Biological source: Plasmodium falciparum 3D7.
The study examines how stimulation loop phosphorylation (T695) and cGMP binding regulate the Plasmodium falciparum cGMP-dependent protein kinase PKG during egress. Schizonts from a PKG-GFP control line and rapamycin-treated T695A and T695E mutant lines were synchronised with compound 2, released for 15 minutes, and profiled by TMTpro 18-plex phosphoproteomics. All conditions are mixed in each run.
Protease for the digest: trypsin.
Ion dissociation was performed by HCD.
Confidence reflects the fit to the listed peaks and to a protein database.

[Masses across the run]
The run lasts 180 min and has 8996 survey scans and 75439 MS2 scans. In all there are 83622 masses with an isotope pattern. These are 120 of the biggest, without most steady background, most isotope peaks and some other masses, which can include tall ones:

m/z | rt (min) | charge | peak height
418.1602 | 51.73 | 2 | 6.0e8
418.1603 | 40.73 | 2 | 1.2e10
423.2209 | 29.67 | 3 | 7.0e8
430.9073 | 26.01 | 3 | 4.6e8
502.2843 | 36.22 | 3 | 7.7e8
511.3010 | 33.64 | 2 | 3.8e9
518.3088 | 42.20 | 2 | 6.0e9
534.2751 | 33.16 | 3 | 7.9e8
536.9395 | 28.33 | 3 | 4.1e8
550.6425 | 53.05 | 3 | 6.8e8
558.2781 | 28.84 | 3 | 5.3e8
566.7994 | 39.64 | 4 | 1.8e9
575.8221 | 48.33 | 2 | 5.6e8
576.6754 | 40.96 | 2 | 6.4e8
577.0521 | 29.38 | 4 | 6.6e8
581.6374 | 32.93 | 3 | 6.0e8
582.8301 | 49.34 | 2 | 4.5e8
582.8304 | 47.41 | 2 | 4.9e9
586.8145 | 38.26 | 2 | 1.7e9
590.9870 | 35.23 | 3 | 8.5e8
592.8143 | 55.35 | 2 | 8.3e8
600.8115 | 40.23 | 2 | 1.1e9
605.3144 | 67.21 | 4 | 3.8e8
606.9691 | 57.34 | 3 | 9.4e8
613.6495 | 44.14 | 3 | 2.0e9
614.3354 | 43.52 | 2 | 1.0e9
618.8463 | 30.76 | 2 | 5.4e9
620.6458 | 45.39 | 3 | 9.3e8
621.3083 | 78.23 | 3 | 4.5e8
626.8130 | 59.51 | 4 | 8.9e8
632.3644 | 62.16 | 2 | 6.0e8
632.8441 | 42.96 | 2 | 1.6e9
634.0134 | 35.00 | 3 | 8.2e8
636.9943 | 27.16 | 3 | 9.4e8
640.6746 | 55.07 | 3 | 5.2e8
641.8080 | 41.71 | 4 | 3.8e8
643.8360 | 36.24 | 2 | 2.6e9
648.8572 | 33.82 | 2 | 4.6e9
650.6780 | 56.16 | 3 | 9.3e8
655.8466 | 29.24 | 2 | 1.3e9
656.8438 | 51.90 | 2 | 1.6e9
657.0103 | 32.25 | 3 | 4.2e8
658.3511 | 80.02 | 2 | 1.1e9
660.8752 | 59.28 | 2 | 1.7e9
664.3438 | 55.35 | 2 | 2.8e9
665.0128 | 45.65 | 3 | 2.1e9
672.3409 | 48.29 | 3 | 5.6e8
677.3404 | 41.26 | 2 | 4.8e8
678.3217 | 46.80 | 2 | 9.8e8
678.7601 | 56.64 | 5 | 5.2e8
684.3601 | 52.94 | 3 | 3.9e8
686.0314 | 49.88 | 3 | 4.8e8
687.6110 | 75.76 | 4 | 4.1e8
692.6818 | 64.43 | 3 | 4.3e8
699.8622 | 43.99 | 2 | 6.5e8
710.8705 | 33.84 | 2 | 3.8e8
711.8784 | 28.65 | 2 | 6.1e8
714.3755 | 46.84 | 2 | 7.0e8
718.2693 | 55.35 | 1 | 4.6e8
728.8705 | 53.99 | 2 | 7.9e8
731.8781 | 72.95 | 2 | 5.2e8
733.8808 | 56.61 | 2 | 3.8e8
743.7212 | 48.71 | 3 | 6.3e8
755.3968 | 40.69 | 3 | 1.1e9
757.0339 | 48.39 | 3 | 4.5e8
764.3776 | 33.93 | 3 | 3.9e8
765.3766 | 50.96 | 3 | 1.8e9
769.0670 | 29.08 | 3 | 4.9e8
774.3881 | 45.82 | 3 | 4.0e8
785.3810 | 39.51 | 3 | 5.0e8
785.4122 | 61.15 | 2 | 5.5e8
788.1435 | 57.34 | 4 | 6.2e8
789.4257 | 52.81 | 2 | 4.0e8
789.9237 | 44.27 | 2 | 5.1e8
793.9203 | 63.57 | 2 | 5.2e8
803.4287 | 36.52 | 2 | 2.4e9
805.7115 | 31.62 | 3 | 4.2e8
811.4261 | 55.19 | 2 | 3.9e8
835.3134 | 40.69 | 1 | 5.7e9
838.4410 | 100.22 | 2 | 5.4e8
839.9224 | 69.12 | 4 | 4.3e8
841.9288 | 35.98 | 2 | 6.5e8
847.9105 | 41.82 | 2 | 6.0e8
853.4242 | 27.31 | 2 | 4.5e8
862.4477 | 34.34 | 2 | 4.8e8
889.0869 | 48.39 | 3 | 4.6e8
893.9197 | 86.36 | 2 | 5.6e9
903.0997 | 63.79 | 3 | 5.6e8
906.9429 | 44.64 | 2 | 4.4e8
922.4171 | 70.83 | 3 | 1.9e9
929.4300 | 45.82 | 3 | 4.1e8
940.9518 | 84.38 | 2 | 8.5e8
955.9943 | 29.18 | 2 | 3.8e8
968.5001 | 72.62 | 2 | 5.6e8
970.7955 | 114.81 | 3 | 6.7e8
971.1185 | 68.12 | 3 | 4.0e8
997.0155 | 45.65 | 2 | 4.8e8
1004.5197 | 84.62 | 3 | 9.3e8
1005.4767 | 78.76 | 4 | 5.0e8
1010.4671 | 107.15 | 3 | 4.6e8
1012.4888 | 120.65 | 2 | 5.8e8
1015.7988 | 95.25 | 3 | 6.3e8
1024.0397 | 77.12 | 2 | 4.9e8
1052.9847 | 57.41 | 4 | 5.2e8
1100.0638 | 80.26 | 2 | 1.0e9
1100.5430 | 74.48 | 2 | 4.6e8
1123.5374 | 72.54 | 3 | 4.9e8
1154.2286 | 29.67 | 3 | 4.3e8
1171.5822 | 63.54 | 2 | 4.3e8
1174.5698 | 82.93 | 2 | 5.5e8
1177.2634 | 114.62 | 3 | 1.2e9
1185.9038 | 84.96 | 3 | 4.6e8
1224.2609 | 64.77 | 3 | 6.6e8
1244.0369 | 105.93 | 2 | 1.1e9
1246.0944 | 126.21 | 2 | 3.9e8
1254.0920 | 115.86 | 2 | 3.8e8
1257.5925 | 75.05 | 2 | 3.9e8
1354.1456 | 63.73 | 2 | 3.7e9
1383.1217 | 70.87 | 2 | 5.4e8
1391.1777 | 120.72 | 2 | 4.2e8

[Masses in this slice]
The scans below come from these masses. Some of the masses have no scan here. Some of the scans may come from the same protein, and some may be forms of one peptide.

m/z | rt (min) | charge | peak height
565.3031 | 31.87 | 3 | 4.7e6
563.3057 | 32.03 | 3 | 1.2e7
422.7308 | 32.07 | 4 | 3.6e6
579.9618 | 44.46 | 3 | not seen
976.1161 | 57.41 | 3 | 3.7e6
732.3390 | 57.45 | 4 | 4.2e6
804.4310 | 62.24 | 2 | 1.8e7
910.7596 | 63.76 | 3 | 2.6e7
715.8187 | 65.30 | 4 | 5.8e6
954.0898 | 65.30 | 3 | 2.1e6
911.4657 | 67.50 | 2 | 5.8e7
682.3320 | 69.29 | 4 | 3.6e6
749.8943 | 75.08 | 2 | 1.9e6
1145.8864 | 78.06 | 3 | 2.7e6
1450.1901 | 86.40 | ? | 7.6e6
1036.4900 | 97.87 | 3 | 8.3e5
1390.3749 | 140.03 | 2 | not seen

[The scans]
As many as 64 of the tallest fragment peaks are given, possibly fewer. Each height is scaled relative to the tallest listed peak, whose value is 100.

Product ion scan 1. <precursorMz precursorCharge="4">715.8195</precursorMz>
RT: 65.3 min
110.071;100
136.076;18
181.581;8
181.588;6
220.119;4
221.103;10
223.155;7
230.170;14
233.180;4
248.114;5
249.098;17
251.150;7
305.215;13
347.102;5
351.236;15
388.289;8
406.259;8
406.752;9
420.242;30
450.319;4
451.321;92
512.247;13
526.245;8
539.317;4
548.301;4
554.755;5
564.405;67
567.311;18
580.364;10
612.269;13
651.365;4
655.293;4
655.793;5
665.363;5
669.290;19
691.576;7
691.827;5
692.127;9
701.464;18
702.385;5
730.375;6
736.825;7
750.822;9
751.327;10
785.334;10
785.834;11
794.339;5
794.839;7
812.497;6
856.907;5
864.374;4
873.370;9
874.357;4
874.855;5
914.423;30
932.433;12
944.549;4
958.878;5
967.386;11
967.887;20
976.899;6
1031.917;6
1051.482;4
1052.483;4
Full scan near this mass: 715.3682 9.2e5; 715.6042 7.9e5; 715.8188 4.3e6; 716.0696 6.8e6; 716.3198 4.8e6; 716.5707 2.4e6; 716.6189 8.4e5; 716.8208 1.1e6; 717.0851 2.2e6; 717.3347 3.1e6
Fragment assignments: 451.32 is y1 +K[TMTpro]; 564.41 is y2 +L; 701.46 is y3 +H; 351.24 is y3^2+; 944.55 is y5 +DQ; 420.24 is b1 +[TMTpro]-D; 567.31 is b2 +F; 730.38 is b3 +Y; 812.50 is y4-NH3; 406.75 is y4-NH3^2+; 914.42 is b5-H3PO4; 1051.48 is b6-H3PO4; 526.25 is b6-H3PO4^2+; 554.76 is b7-H3PO4^2+; 612.27 is b8-H3PO4^2+; 669.29 is b9-H3PO4^2+; 750.82 is b10-H3PO4^2+; 794.34 is b11-H3PO4^2+; 874.36 is b12-H3PO4^2+; 967.39 is b14-H3PO4^2+; 539.32 is a2; 702.39 is a3; 223.16 is int. HL-CO; 251.15 is int. HL; 347.10 is int. C[Carbamidomethyl]AD; 110.07 is immonium H; 136.08 is immonium Y; 305.22 is tag ion; 751.33 is b10-H3PO4^2+ iso1; 794.84 is b11-H3PO4^2+ iso1; 874.86 is b12-H3PO4^2+ iso1; 967.89 is b14-H3PO4^2+ iso1; 1052.48 is b6-H3PO4 iso1
Best candidate: [TMTpro]-DFYS[Phospho]DHGDNYSC[Carbamidomethyl]ADQHLK[TMTpro]
Assignment confidence: 0.99

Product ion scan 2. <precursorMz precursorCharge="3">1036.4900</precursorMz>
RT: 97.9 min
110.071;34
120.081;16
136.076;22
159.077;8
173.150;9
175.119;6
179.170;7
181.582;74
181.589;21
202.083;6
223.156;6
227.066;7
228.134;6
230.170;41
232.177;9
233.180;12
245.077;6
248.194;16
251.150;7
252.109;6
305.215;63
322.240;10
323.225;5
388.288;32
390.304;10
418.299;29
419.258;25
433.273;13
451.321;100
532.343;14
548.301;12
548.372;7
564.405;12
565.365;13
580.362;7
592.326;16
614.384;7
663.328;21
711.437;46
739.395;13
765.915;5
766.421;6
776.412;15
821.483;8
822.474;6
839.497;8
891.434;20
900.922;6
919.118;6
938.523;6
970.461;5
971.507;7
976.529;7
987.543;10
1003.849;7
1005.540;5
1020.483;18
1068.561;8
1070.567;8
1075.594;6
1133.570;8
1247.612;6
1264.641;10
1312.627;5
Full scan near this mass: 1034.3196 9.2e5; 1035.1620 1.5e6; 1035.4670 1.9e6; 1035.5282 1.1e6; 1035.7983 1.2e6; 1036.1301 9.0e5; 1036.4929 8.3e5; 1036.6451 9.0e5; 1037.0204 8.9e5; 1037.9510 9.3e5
Fragment assignments: 451.32 is y1 +K[TMTpro]; 614.38 is y2 +Y; 711.44 is y3 +P; 839.50 is y4 +Q; 1068.56 is y6 +ND; 433.27 is b1 +[TMTpro]-Q; 548.30 is b2 +D; 663.33 is b3 +D; 776.41 is b4 +I; 891.43 is b5 +D; 1020.48 is b6 +E; 1133.57 is b7 +I; 1247.61 is b8 +N; 821.48 is y4-H2O; 822.47 is y4-NH3; 970.46 is b14-H3PO4^2+; 110.07 is immonium H; 136.08 is immonium Y; 305.22 is tag ion
Best candidate: [TMTpro]-QDDIDEINS[Phospho]VC[Carbamidomethyl]NHLNDQPYK[TMTpro] via the M+2 peak
Assignment confidence: 0.98

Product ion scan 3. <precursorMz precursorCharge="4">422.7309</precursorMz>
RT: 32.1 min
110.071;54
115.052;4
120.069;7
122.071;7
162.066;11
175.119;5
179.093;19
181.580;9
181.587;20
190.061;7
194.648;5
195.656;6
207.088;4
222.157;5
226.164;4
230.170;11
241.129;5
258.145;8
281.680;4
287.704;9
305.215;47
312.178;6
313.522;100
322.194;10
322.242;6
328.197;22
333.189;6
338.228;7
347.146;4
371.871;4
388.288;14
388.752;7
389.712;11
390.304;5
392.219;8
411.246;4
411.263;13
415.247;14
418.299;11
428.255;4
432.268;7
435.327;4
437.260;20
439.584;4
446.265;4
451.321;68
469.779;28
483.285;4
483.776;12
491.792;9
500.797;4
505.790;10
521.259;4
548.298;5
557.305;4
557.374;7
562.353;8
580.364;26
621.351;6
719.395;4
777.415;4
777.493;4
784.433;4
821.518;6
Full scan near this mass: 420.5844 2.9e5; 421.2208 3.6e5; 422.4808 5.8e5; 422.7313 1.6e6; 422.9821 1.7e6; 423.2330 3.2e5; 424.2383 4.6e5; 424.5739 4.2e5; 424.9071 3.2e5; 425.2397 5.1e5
Fragment assignments: 451.32 is y1 +K[TMTpro]; 226.16 is y1^2+; 580.36 is y2 +E; 418.30 is b1 +[TMTpro]-I; 287.70 is b2^2+ +R; 562.35 is y2-H2O; 281.68 is y2-H2O^2+; 557.37 is b2-NH3; 437.26 is b5-H3PO4^2+; 505.79 is b6-H3PO4^2+; 390.30 is a1; 110.07 is immonium H; 305.22 is tag ion
Best candidate: [TMTpro]-IRETS[Phospho]HEK[TMTpro]
Assignment confidence: 0.60
Could also be: [TMTpro]-IRET[Phospho]SHEK[TMTpro] - 0.35
Positional isomers that this scan does not fully resolve.

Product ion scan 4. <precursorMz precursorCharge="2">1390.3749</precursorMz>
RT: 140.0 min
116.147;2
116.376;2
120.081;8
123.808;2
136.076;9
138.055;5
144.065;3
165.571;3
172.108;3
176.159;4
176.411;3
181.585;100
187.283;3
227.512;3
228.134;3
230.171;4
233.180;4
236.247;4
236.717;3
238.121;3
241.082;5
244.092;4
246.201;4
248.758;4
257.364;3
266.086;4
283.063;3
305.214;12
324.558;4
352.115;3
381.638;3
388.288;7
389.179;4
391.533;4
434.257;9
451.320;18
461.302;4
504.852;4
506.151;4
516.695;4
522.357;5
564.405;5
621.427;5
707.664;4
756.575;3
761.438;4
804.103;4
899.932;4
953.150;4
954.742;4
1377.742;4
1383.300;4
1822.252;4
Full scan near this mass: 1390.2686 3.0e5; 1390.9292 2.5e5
Fragment assignments: no assignments
Best candidate: unknown

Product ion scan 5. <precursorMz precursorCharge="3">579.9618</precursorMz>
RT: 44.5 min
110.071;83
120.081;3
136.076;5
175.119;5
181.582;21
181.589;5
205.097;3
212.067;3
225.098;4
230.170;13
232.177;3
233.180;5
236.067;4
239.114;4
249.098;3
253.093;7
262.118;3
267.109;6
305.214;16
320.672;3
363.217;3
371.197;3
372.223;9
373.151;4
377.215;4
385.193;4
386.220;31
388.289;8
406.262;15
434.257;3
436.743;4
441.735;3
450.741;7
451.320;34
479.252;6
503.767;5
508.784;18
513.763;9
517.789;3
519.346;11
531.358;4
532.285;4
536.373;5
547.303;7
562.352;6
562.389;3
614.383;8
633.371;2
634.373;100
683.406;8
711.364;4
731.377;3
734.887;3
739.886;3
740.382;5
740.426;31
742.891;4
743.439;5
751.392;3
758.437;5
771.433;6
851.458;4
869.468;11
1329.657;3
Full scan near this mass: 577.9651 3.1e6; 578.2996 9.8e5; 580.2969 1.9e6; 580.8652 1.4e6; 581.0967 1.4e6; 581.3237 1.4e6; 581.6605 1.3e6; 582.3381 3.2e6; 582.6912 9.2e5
Fragment assignments: 451.32 is y1 +K[TMTpro]; 614.38 is y2 +Y; 406.26 is b1 +[TMTpro]-T; 519.35 is b2 +I; 634.37 is b3 +D; 771.43 is b4 +H; 386.22 is b4^2+; 450.74 is b5^2+ +E; 479.25 is b6^2+ +G; 683.41 is y3-H3PO4; 740.43 is y4-H3PO4; 869.47 is y5-H3PO4; 503.77 is y6-H3PO4^2+; 377.22 is b4-H2O^2+; 441.74 is b5-H2O^2+; 513.76 is b7-H3PO4^2+; 743.44 is a4; 547.30 is precursor-H3PO4^3+; 225.10 is int. DH-CO; 239.11 is int. HE-CO; 249.10 is int. HE-H2O; 253.09 is int. DH; 267.11 is int. HE; 110.07 is immonium H; 136.08 is immonium Y; 305.21 is tag ion
Best candidate: [TMTpro]-TIDHEGS[Phospho]YK[TMTpro]
Assignment confidence: 0.99

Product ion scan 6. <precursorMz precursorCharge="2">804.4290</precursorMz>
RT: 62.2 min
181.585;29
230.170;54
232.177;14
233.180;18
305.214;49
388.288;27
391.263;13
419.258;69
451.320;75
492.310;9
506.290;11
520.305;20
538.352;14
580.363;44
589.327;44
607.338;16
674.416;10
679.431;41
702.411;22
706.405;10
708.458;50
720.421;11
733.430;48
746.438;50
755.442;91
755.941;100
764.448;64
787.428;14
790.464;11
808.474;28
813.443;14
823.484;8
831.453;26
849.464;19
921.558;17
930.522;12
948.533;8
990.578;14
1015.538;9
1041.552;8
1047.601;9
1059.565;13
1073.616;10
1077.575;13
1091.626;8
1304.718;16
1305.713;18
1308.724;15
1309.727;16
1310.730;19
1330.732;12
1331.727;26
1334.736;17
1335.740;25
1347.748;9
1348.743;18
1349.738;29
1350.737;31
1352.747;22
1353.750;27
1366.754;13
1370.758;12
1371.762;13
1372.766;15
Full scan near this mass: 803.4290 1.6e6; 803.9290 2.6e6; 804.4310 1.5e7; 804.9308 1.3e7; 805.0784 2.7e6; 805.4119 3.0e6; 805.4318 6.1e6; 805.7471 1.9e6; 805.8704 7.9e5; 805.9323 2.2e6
Fragment assignments: 451.32 is y1 +K[TMTpro]; 580.36 is y2 +E; 679.43 is y3 +V; 808.47 is y4 +E; 921.56 is y5 +I; 419.26 is b1 +[TMTpro]-N; 520.31 is b2 +T; 790.46 is y4-H2O; 990.58 is y6-H3PO4; 1091.63 is y7-H3PO4; 589.33 is b3-H3PO4; 702.41 is b4-H3PO4; 831.45 is b5-H3PO4; 930.52 is b6-H3PO4; 1059.57 is b7-H3PO4; 391.26 is a1; 492.31 is a2; 755.44 is precursor-H3PO4^2+; 305.21 is tag ion; 755.94 is precursor-H3PO4^2+ iso1
Best candidate: [TMTpro]-NTS[Phospho]IEVEK[TMTpro]
Assignment confidence: 0.99

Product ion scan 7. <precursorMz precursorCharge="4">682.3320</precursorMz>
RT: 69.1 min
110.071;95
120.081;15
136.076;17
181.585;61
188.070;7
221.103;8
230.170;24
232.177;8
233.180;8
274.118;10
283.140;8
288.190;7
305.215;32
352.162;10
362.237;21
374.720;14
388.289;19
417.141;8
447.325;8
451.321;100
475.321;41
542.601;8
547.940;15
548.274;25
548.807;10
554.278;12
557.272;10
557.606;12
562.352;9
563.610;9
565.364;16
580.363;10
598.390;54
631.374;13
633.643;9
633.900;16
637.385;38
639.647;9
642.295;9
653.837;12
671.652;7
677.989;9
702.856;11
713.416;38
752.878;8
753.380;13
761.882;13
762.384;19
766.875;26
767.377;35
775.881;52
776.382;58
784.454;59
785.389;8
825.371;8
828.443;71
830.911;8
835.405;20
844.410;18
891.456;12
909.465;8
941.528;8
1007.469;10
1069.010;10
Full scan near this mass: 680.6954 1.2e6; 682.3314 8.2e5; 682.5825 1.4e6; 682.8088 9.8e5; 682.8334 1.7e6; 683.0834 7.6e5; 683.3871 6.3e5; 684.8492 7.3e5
Fragment assignments: 451.32 is y1 +K[TMTpro]; 598.39 is y2 +F; 713.42 is y3 +D; 828.44 is y4 +D; 941.53 is y5 +I; 362.24 is b1 +[TMTpro]-G; 475.32 is b2 +L; 562.35 is b3 +S; 631.37 is b4-H3PO4; 909.47 is b6-H3PO4; 775.88 is b11-H3PO4^2+; 844.41 is b12-H3PO4^2+; 447.33 is a2; 110.07 is immonium H; 120.08 is immonium F; 136.08 is immonium Y; 305.22 is tag ion; 776.38 is b11-H3PO4^2+ iso1
Best candidate: [TMTpro]-GLSS[Phospho]YDNNRQEHIDDFK[TMTpro]
Assignment confidence: 0.95

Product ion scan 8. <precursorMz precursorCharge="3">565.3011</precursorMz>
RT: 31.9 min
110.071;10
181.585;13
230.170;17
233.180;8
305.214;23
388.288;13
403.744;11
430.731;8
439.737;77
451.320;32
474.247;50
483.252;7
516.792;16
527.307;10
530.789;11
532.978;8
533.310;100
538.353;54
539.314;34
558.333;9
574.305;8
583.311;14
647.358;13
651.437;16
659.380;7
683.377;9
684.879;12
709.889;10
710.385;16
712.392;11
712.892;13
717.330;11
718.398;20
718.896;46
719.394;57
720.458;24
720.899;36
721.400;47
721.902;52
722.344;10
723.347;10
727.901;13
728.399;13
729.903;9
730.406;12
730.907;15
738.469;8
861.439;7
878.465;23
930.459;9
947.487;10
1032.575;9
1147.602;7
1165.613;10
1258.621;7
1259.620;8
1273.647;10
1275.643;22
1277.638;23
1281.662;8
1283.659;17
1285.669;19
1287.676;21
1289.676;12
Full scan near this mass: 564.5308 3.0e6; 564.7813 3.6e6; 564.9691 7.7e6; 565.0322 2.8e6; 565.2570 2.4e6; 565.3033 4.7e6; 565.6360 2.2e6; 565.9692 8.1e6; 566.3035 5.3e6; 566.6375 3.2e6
Fragment assignments: no assignments
Best candidate: no confident match

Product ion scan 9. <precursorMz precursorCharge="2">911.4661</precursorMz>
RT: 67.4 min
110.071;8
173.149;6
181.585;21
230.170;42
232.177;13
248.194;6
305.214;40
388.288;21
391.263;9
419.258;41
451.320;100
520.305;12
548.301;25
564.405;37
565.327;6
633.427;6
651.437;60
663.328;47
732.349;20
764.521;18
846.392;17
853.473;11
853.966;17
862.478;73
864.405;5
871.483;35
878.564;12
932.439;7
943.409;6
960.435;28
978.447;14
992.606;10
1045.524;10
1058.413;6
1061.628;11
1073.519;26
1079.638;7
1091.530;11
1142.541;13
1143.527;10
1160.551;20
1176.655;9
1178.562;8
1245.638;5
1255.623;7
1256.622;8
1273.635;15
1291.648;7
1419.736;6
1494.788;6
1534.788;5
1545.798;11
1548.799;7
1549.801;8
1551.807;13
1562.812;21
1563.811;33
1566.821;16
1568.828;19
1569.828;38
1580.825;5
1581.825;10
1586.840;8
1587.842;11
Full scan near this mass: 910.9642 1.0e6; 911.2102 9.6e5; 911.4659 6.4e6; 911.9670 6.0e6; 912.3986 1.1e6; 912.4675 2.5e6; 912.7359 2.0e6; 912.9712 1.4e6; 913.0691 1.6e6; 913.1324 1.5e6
Fragment assignments: 451.32 is y1 +K[TMTpro]; 564.41 is y2 +L; 651.44 is y3 +S; 764.52 is y4 +L; 878.56 is y5 +N; 992.61 is y6 +N; 419.26 is b1 +[TMTpro]-N; 548.30 is b2 +E; 663.33 is b3 +D; 1058.41 is b6 +S[Phospho]NN; 633.43 is y3-H2O; 1061.63 is y7-H3PO4; 1176.66 is y8-H3PO4; 1256.62 is y8-H2O; 732.35 is b4-H3PO4; 846.39 is b5-H3PO4; 960.44 is b6-H3PO4; 1073.52 is b7-H3PO4; 1160.55 is b8-H3PO4; 1273.64 is b9-H3PO4; 391.26 is a1; 520.31 is a2; 862.48 is precursor-H3PO4^2+; 305.21 is tag ion
Best candidate: [TMTpro]-NEDS[Phospho]NNLSLK[TMTpro]
Assignment confidence: 0.99

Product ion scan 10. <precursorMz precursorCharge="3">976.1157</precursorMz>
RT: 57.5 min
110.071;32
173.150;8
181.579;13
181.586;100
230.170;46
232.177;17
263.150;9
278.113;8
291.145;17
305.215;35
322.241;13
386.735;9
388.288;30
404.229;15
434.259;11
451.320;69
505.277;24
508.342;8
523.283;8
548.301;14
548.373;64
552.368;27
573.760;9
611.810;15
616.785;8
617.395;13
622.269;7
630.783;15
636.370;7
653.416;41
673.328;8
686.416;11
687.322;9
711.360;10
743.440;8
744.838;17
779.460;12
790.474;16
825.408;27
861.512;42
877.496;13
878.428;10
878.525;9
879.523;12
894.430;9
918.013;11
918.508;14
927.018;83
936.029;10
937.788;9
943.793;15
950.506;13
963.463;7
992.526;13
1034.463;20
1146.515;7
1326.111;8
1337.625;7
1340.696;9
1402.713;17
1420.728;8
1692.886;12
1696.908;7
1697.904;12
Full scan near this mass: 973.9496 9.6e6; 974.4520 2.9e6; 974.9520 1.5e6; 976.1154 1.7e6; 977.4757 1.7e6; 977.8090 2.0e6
Fragment assignments: 451.32 is y1 +K[TMTpro]; 552.37 is y2 +T; 653.42 is y3 +T; 790.47 is y4 +H; 950.51 is y5 +C[Carbamidomethyl]; 1340.70 is y8 +YNL; 434.26 is b1 +[TMTpro]-E; 548.30 is b2 +N; 711.36 is b3 +Y; 825.41 is b4 +N; 386.74 is y4-H2O^2+; 894.43 is b5-H3PO4; 1146.52 is b7-H3PO4; 573.76 is b7-H3PO4^2+; 630.78 is b8-H3PO4^2+; 687.32 is b9-H3PO4^2+; 744.84 is b10-H3PO4^2+; 110.07 is immonium H; 305.22 is tag ion
Best candidate: [TMTpro]-ENYNS[Phospho]HDNIDYNLC[Carbamidomethyl]HTTK[TMTpro]
Assignment confidence: 0.99

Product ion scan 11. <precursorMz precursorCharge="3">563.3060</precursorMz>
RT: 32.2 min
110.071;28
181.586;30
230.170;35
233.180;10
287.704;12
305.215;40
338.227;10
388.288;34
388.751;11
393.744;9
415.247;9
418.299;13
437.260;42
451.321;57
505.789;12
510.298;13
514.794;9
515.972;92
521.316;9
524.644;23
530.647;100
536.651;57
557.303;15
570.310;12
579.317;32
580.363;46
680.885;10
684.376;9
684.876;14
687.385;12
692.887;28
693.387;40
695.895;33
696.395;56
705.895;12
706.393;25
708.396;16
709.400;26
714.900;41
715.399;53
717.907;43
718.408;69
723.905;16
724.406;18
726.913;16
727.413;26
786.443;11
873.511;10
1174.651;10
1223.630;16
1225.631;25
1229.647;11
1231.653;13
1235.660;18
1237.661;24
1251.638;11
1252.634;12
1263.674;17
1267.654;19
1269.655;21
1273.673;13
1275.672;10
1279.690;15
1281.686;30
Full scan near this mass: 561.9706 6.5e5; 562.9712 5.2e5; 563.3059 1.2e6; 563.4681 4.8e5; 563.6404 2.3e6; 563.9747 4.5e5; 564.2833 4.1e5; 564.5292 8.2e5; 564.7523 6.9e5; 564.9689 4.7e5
Fragment assignments: 451.32 is y1 +K[TMTpro]; 580.36 is y2 +E; 418.30 is b1 +[TMTpro]-I; 287.70 is b2^2+ +R; 786.44 is y4-H2O; 393.74 is b4-H3PO4^2+; 873.51 is b5-H3PO4; 437.26 is b5-H3PO4^2+; 505.79 is b6-H3PO4^2+; 570.31 is b7-H3PO4^2+; 530.65 is precursor-H3PO4^3+; 557.30 is precursor-H2O^3+; 110.07 is immonium H; 305.22 is tag ion
Best candidate: [TMTpro]-IRET[Phospho]SHEK[TMTpro]
Assignment confidence: 0.55
Could also be: [TMTpro]-IRETS[Phospho]HEK[TMTpro] - 0.40
Positional isomers that this scan does not fully resolve.

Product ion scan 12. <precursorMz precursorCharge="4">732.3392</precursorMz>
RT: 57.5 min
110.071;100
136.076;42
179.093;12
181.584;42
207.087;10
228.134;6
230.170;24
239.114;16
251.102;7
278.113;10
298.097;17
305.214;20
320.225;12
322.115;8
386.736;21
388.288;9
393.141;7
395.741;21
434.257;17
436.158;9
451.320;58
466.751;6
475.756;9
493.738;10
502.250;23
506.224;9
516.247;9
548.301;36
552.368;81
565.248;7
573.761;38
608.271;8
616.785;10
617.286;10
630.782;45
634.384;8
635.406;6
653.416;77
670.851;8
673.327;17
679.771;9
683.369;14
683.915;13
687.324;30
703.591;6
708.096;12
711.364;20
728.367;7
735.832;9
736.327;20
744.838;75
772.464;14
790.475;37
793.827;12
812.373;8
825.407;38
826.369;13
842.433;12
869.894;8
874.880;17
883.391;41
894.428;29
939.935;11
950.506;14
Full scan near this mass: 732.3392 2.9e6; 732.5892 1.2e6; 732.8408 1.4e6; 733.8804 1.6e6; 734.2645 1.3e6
Same neutral mass as scan 10, in a different charge state and at about the same time. The peaks in common include scan 10's b2, b3, b4, y1, y2, y3, y4 and y5.
Fragment assignments: 451.32 is y1 +K[TMTpro]; 552.37 is y2 +T; 653.42 is y3 +T; 790.48 is y4 +H; 395.74 is y4^2+; 950.51 is y5 +C[Carbamidomethyl]; 475.76 is y5^2+; 670.85 is y8^2+ +YNL; 728.37 is y9^2+ +D; 434.26 is b1 +[TMTpro]-E; 548.30 is b2 +N; 711.36 is b3 +Y; 825.41 is b4 +N; 679.77 is b8^2+; 793.83 is b10^2+ +ID; 635.41 is y3-H2O; 772.46 is y4-H2O; 386.74 is y4-H2O^2+; 466.75 is y5-H2O^2+; 894.43 is b5-H3PO4; 516.25 is b6-H3PO4^2+; 573.76 is b7-H3PO4^2+; 630.78 is b8-H3PO4^2+; 687.32 is b9-H3PO4^2+; 744.84 is b10-H3PO4^2+; 826.37 is b11-H3PO4^2+; 883.39 is b12-H3PO4^2+; 939.94 is b13-H3PO4^2+; 683.37 is a3; 228.13 is int. NI; 239.11 is int. HT; 278.11 is int. NY; 298.10 is int. C[Carbamidomethyl]H; 393.14 is int. DYN; 506.22 is int. NIDY; 110.07 is immonium H; 136.08 is immonium Y; 305.21 is tag ion
Best candidate: [TMTpro]-ENYNS[Phospho]HDNIDYNLC[Carbamidomethyl]HTTK[TMTpro]
Assignment confidence: 0.99

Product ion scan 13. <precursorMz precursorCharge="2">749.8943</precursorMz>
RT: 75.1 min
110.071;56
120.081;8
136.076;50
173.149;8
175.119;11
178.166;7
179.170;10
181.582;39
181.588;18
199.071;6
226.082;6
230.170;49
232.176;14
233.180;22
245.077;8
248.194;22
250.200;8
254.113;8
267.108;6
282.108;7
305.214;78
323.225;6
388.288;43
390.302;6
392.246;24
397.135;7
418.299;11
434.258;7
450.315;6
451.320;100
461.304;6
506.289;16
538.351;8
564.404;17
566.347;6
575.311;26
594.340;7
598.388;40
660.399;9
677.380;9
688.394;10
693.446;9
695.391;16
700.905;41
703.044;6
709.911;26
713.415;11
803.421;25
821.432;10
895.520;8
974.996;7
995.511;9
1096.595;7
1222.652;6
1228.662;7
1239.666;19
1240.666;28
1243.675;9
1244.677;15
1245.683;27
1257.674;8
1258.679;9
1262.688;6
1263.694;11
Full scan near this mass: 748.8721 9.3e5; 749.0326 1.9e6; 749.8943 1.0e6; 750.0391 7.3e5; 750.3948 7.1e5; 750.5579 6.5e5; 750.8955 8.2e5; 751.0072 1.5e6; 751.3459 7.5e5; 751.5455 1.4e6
Fragment assignments: 451.32 is y1 +K[TMTpro]; 598.39 is y2 +F; 713.42 is y3 +D; 392.25 is b1 +[TMTpro]-S; 506.29 is b2 +N; 895.52 is y5-H3PO4; 575.31 is b3-H3PO4; 688.39 is b4-H3PO4; 803.42 is b5-H3PO4; 700.91 is precursor-H3PO4^2+; 120.08 is immonium F; 305.21 is tag ion
Best candidate: [TMTpro]-SNS[Phospho]LDFK[TMTpro]
Assignment confidence: 0.90

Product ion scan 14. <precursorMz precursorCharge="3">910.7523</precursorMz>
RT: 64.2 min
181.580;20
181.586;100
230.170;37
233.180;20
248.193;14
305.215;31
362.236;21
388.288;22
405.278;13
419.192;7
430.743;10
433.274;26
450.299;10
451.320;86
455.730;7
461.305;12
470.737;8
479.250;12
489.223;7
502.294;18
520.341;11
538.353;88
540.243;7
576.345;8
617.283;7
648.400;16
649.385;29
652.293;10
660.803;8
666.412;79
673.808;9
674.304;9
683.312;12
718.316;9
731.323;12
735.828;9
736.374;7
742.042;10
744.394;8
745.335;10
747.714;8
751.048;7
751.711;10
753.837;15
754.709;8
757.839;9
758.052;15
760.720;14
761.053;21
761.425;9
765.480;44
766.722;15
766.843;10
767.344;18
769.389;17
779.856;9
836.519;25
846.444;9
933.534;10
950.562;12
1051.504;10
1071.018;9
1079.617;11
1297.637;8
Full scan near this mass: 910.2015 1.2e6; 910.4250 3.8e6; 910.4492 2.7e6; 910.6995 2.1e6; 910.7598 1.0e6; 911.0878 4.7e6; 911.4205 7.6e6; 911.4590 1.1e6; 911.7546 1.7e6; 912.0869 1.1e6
Fragment assignments: no assignments
Best candidate: none found

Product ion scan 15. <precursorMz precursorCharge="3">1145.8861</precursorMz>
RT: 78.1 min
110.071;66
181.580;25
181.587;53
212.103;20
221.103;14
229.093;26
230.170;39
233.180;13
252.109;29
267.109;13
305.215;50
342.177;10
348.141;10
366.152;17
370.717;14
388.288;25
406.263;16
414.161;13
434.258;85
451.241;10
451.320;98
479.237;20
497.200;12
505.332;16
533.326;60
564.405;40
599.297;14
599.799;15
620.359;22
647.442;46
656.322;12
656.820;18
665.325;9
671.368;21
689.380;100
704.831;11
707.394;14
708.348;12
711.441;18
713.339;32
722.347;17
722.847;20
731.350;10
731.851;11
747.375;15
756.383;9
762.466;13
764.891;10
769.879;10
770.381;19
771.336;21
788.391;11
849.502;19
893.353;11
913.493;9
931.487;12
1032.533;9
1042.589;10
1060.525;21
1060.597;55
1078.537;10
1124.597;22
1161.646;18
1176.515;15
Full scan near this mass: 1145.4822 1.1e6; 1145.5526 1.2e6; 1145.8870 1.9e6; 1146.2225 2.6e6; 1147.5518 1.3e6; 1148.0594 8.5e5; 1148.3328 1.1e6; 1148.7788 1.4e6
Fragment assignments: 451.32 is y1 +K[TMTpro]; 564.41 is y2 +L; 711.44 is y3 +M[Oxidation]; 913.49 is y5 +SD; 1124.60 is y7 +PN; 434.26 is b1 +[TMTpro]-E; 533.33 is b2 +V; 620.36 is b3 +S; 1176.52 is b7; 771.34 is b10^2+ +HNN; 647.44 is y3-CH4SO; 762.47 is y4-CH4SO; 849.50 is y5-CH4SO; 1060.60 is y7-CH4SO; 1161.65 is y8-CH4SO; 689.38 is b4-H3PO4; 1078.54 is b7-H3PO4; 665.33 is b9-H3PO4^2+; 722.35 is b10-H3PO4^2+; 406.26 is a1; 505.33 is a2; 212.10 is int. PN; 229.09 is int. NN; 252.11 is int. HN; 267.11 is int. EH; 342.18 is int. NNI; 366.15 is int. HNN; 414.16 is int. PNSD; 479.24 is int. HNNI; 110.07 is immonium H; 305.22 is tag ion; 722.85 is b10-H3PO4^2+ iso1
Best candidate: [TMTpro]-EVSS[Phospho]PYEHNNIVENNVTPNSDM[Oxidation]LK[TMTpro] via the M+1 peak
Assignment confidence: 0.98

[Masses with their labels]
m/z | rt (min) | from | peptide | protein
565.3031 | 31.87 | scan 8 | unknown | -
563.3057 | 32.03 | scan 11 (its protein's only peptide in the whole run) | [TMTpro]-IRET[Phospho]SHEK[TMTpro] (site uncertain) | Uncharacterized protein (Q8IJX4) (rests on one peptide)
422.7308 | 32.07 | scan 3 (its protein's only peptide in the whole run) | [TMTpro]-IRETS[Phospho]HEK[TMTpro] (site uncertain) | Uncharacterized protein (Q8IJX4) (rests on one peptide)
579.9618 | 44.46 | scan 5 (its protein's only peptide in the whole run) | [TMTpro]-TIDHEGS[Phospho]YK[TMTpro] | WD repeat-containing protein (Q8IL37) (rests on one peptide)
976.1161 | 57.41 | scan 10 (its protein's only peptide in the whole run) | [TMTpro]-ENYNS[Phospho]HDNIDYNLC[Carbamidomethyl]HTTK[TMTpro] | Putative tRNA (cytidine(32)/guanosine(34)-2'-O)-methyltransferase (Q8I365) (rests on one peptide)
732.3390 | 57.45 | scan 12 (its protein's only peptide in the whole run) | [TMTpro]-ENYNS[Phospho]HDNIDYNLC[Carbamidomethyl]HTTK[TMTpro] | Putative tRNA (cytidine(32)/guanosine(34)-2'-O)-methyltransferase (Q8I365) (rests on one peptide)
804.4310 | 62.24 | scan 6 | [TMTpro]-NTS[Phospho]IEVEK[TMTpro] | Uncharacterized protein (A0A5K1K9F8)
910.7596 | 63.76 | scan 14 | unknown | -
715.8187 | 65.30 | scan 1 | [TMTpro]-DFYS[Phospho]DHGDNYSC[Carbamidomethyl]ADQHLK[TMTpro] | Uncharacterized protein (A0A5K1K9F8)
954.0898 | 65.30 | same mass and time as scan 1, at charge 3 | [TMTpro]-DFYS[Phospho]DHGDNYSC[Carbamidomethyl]ADQHLK[TMTpro] | Uncharacterized protein (A0A5K1K9F8)
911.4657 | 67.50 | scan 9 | [TMTpro]-NEDS[Phospho]NNLSLK[TMTpro] | Sox C-terminal domain-containing protein (Q8IHY4)
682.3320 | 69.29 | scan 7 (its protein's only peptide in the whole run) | [TMTpro]-GLSS[Phospho]YDNNRQEHIDDFK[TMTpro] | CID domain-containing protein (O96234) (rests on one peptide)
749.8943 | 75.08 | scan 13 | [TMTpro]-SNS[Phospho]LDFK[TMTpro] | Sox C-terminal domain-containing protein (Q8IHY4)
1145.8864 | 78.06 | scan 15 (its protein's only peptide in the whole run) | [TMTpro]-EVSS[Phospho]PYEHNNIVENNVTPNSDM[Oxidation]LK[TMTpro] via the M+1 peak | Putative tRNA (cytidine(32)/guanosine(34)-2'-O)-methyltransferase (Q8I365) (rests on one peptide)
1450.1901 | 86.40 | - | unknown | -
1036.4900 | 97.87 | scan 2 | [TMTpro]-QDDIDEINS[Phospho]VC[Carbamidomethyl]NHLNDQPYK[TMTpro] via the M+2 peak | Uncharacterized protein (A0A5K1K9F8)
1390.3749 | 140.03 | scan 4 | unknown | -

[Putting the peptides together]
- Scans 1, 2 and 6: 3 peptides of Uncharacterized protein (PF3D7_1349500, A0A5K1K9F8). These scans cover residues 615-634, 1423-1430 and 1819-1836 of its 3381 residues.
- Scans 9 and 13: 2 peptides of Sox C-terminal domain-containing protein (PF3D7_1138000, Q8IHY4). These scans cover residues 2537-2543 and 2649-2658 of its 2849 residues.
- Scans 10, 12 and 15: 2 peptides of Putative tRNA (cytidine(32)/guanosine(34)-2'-O)-methyltransferase (PF3D7_0908600, Q8I365). These scans cover residues 350-367 and 380-403 of its 507 residues.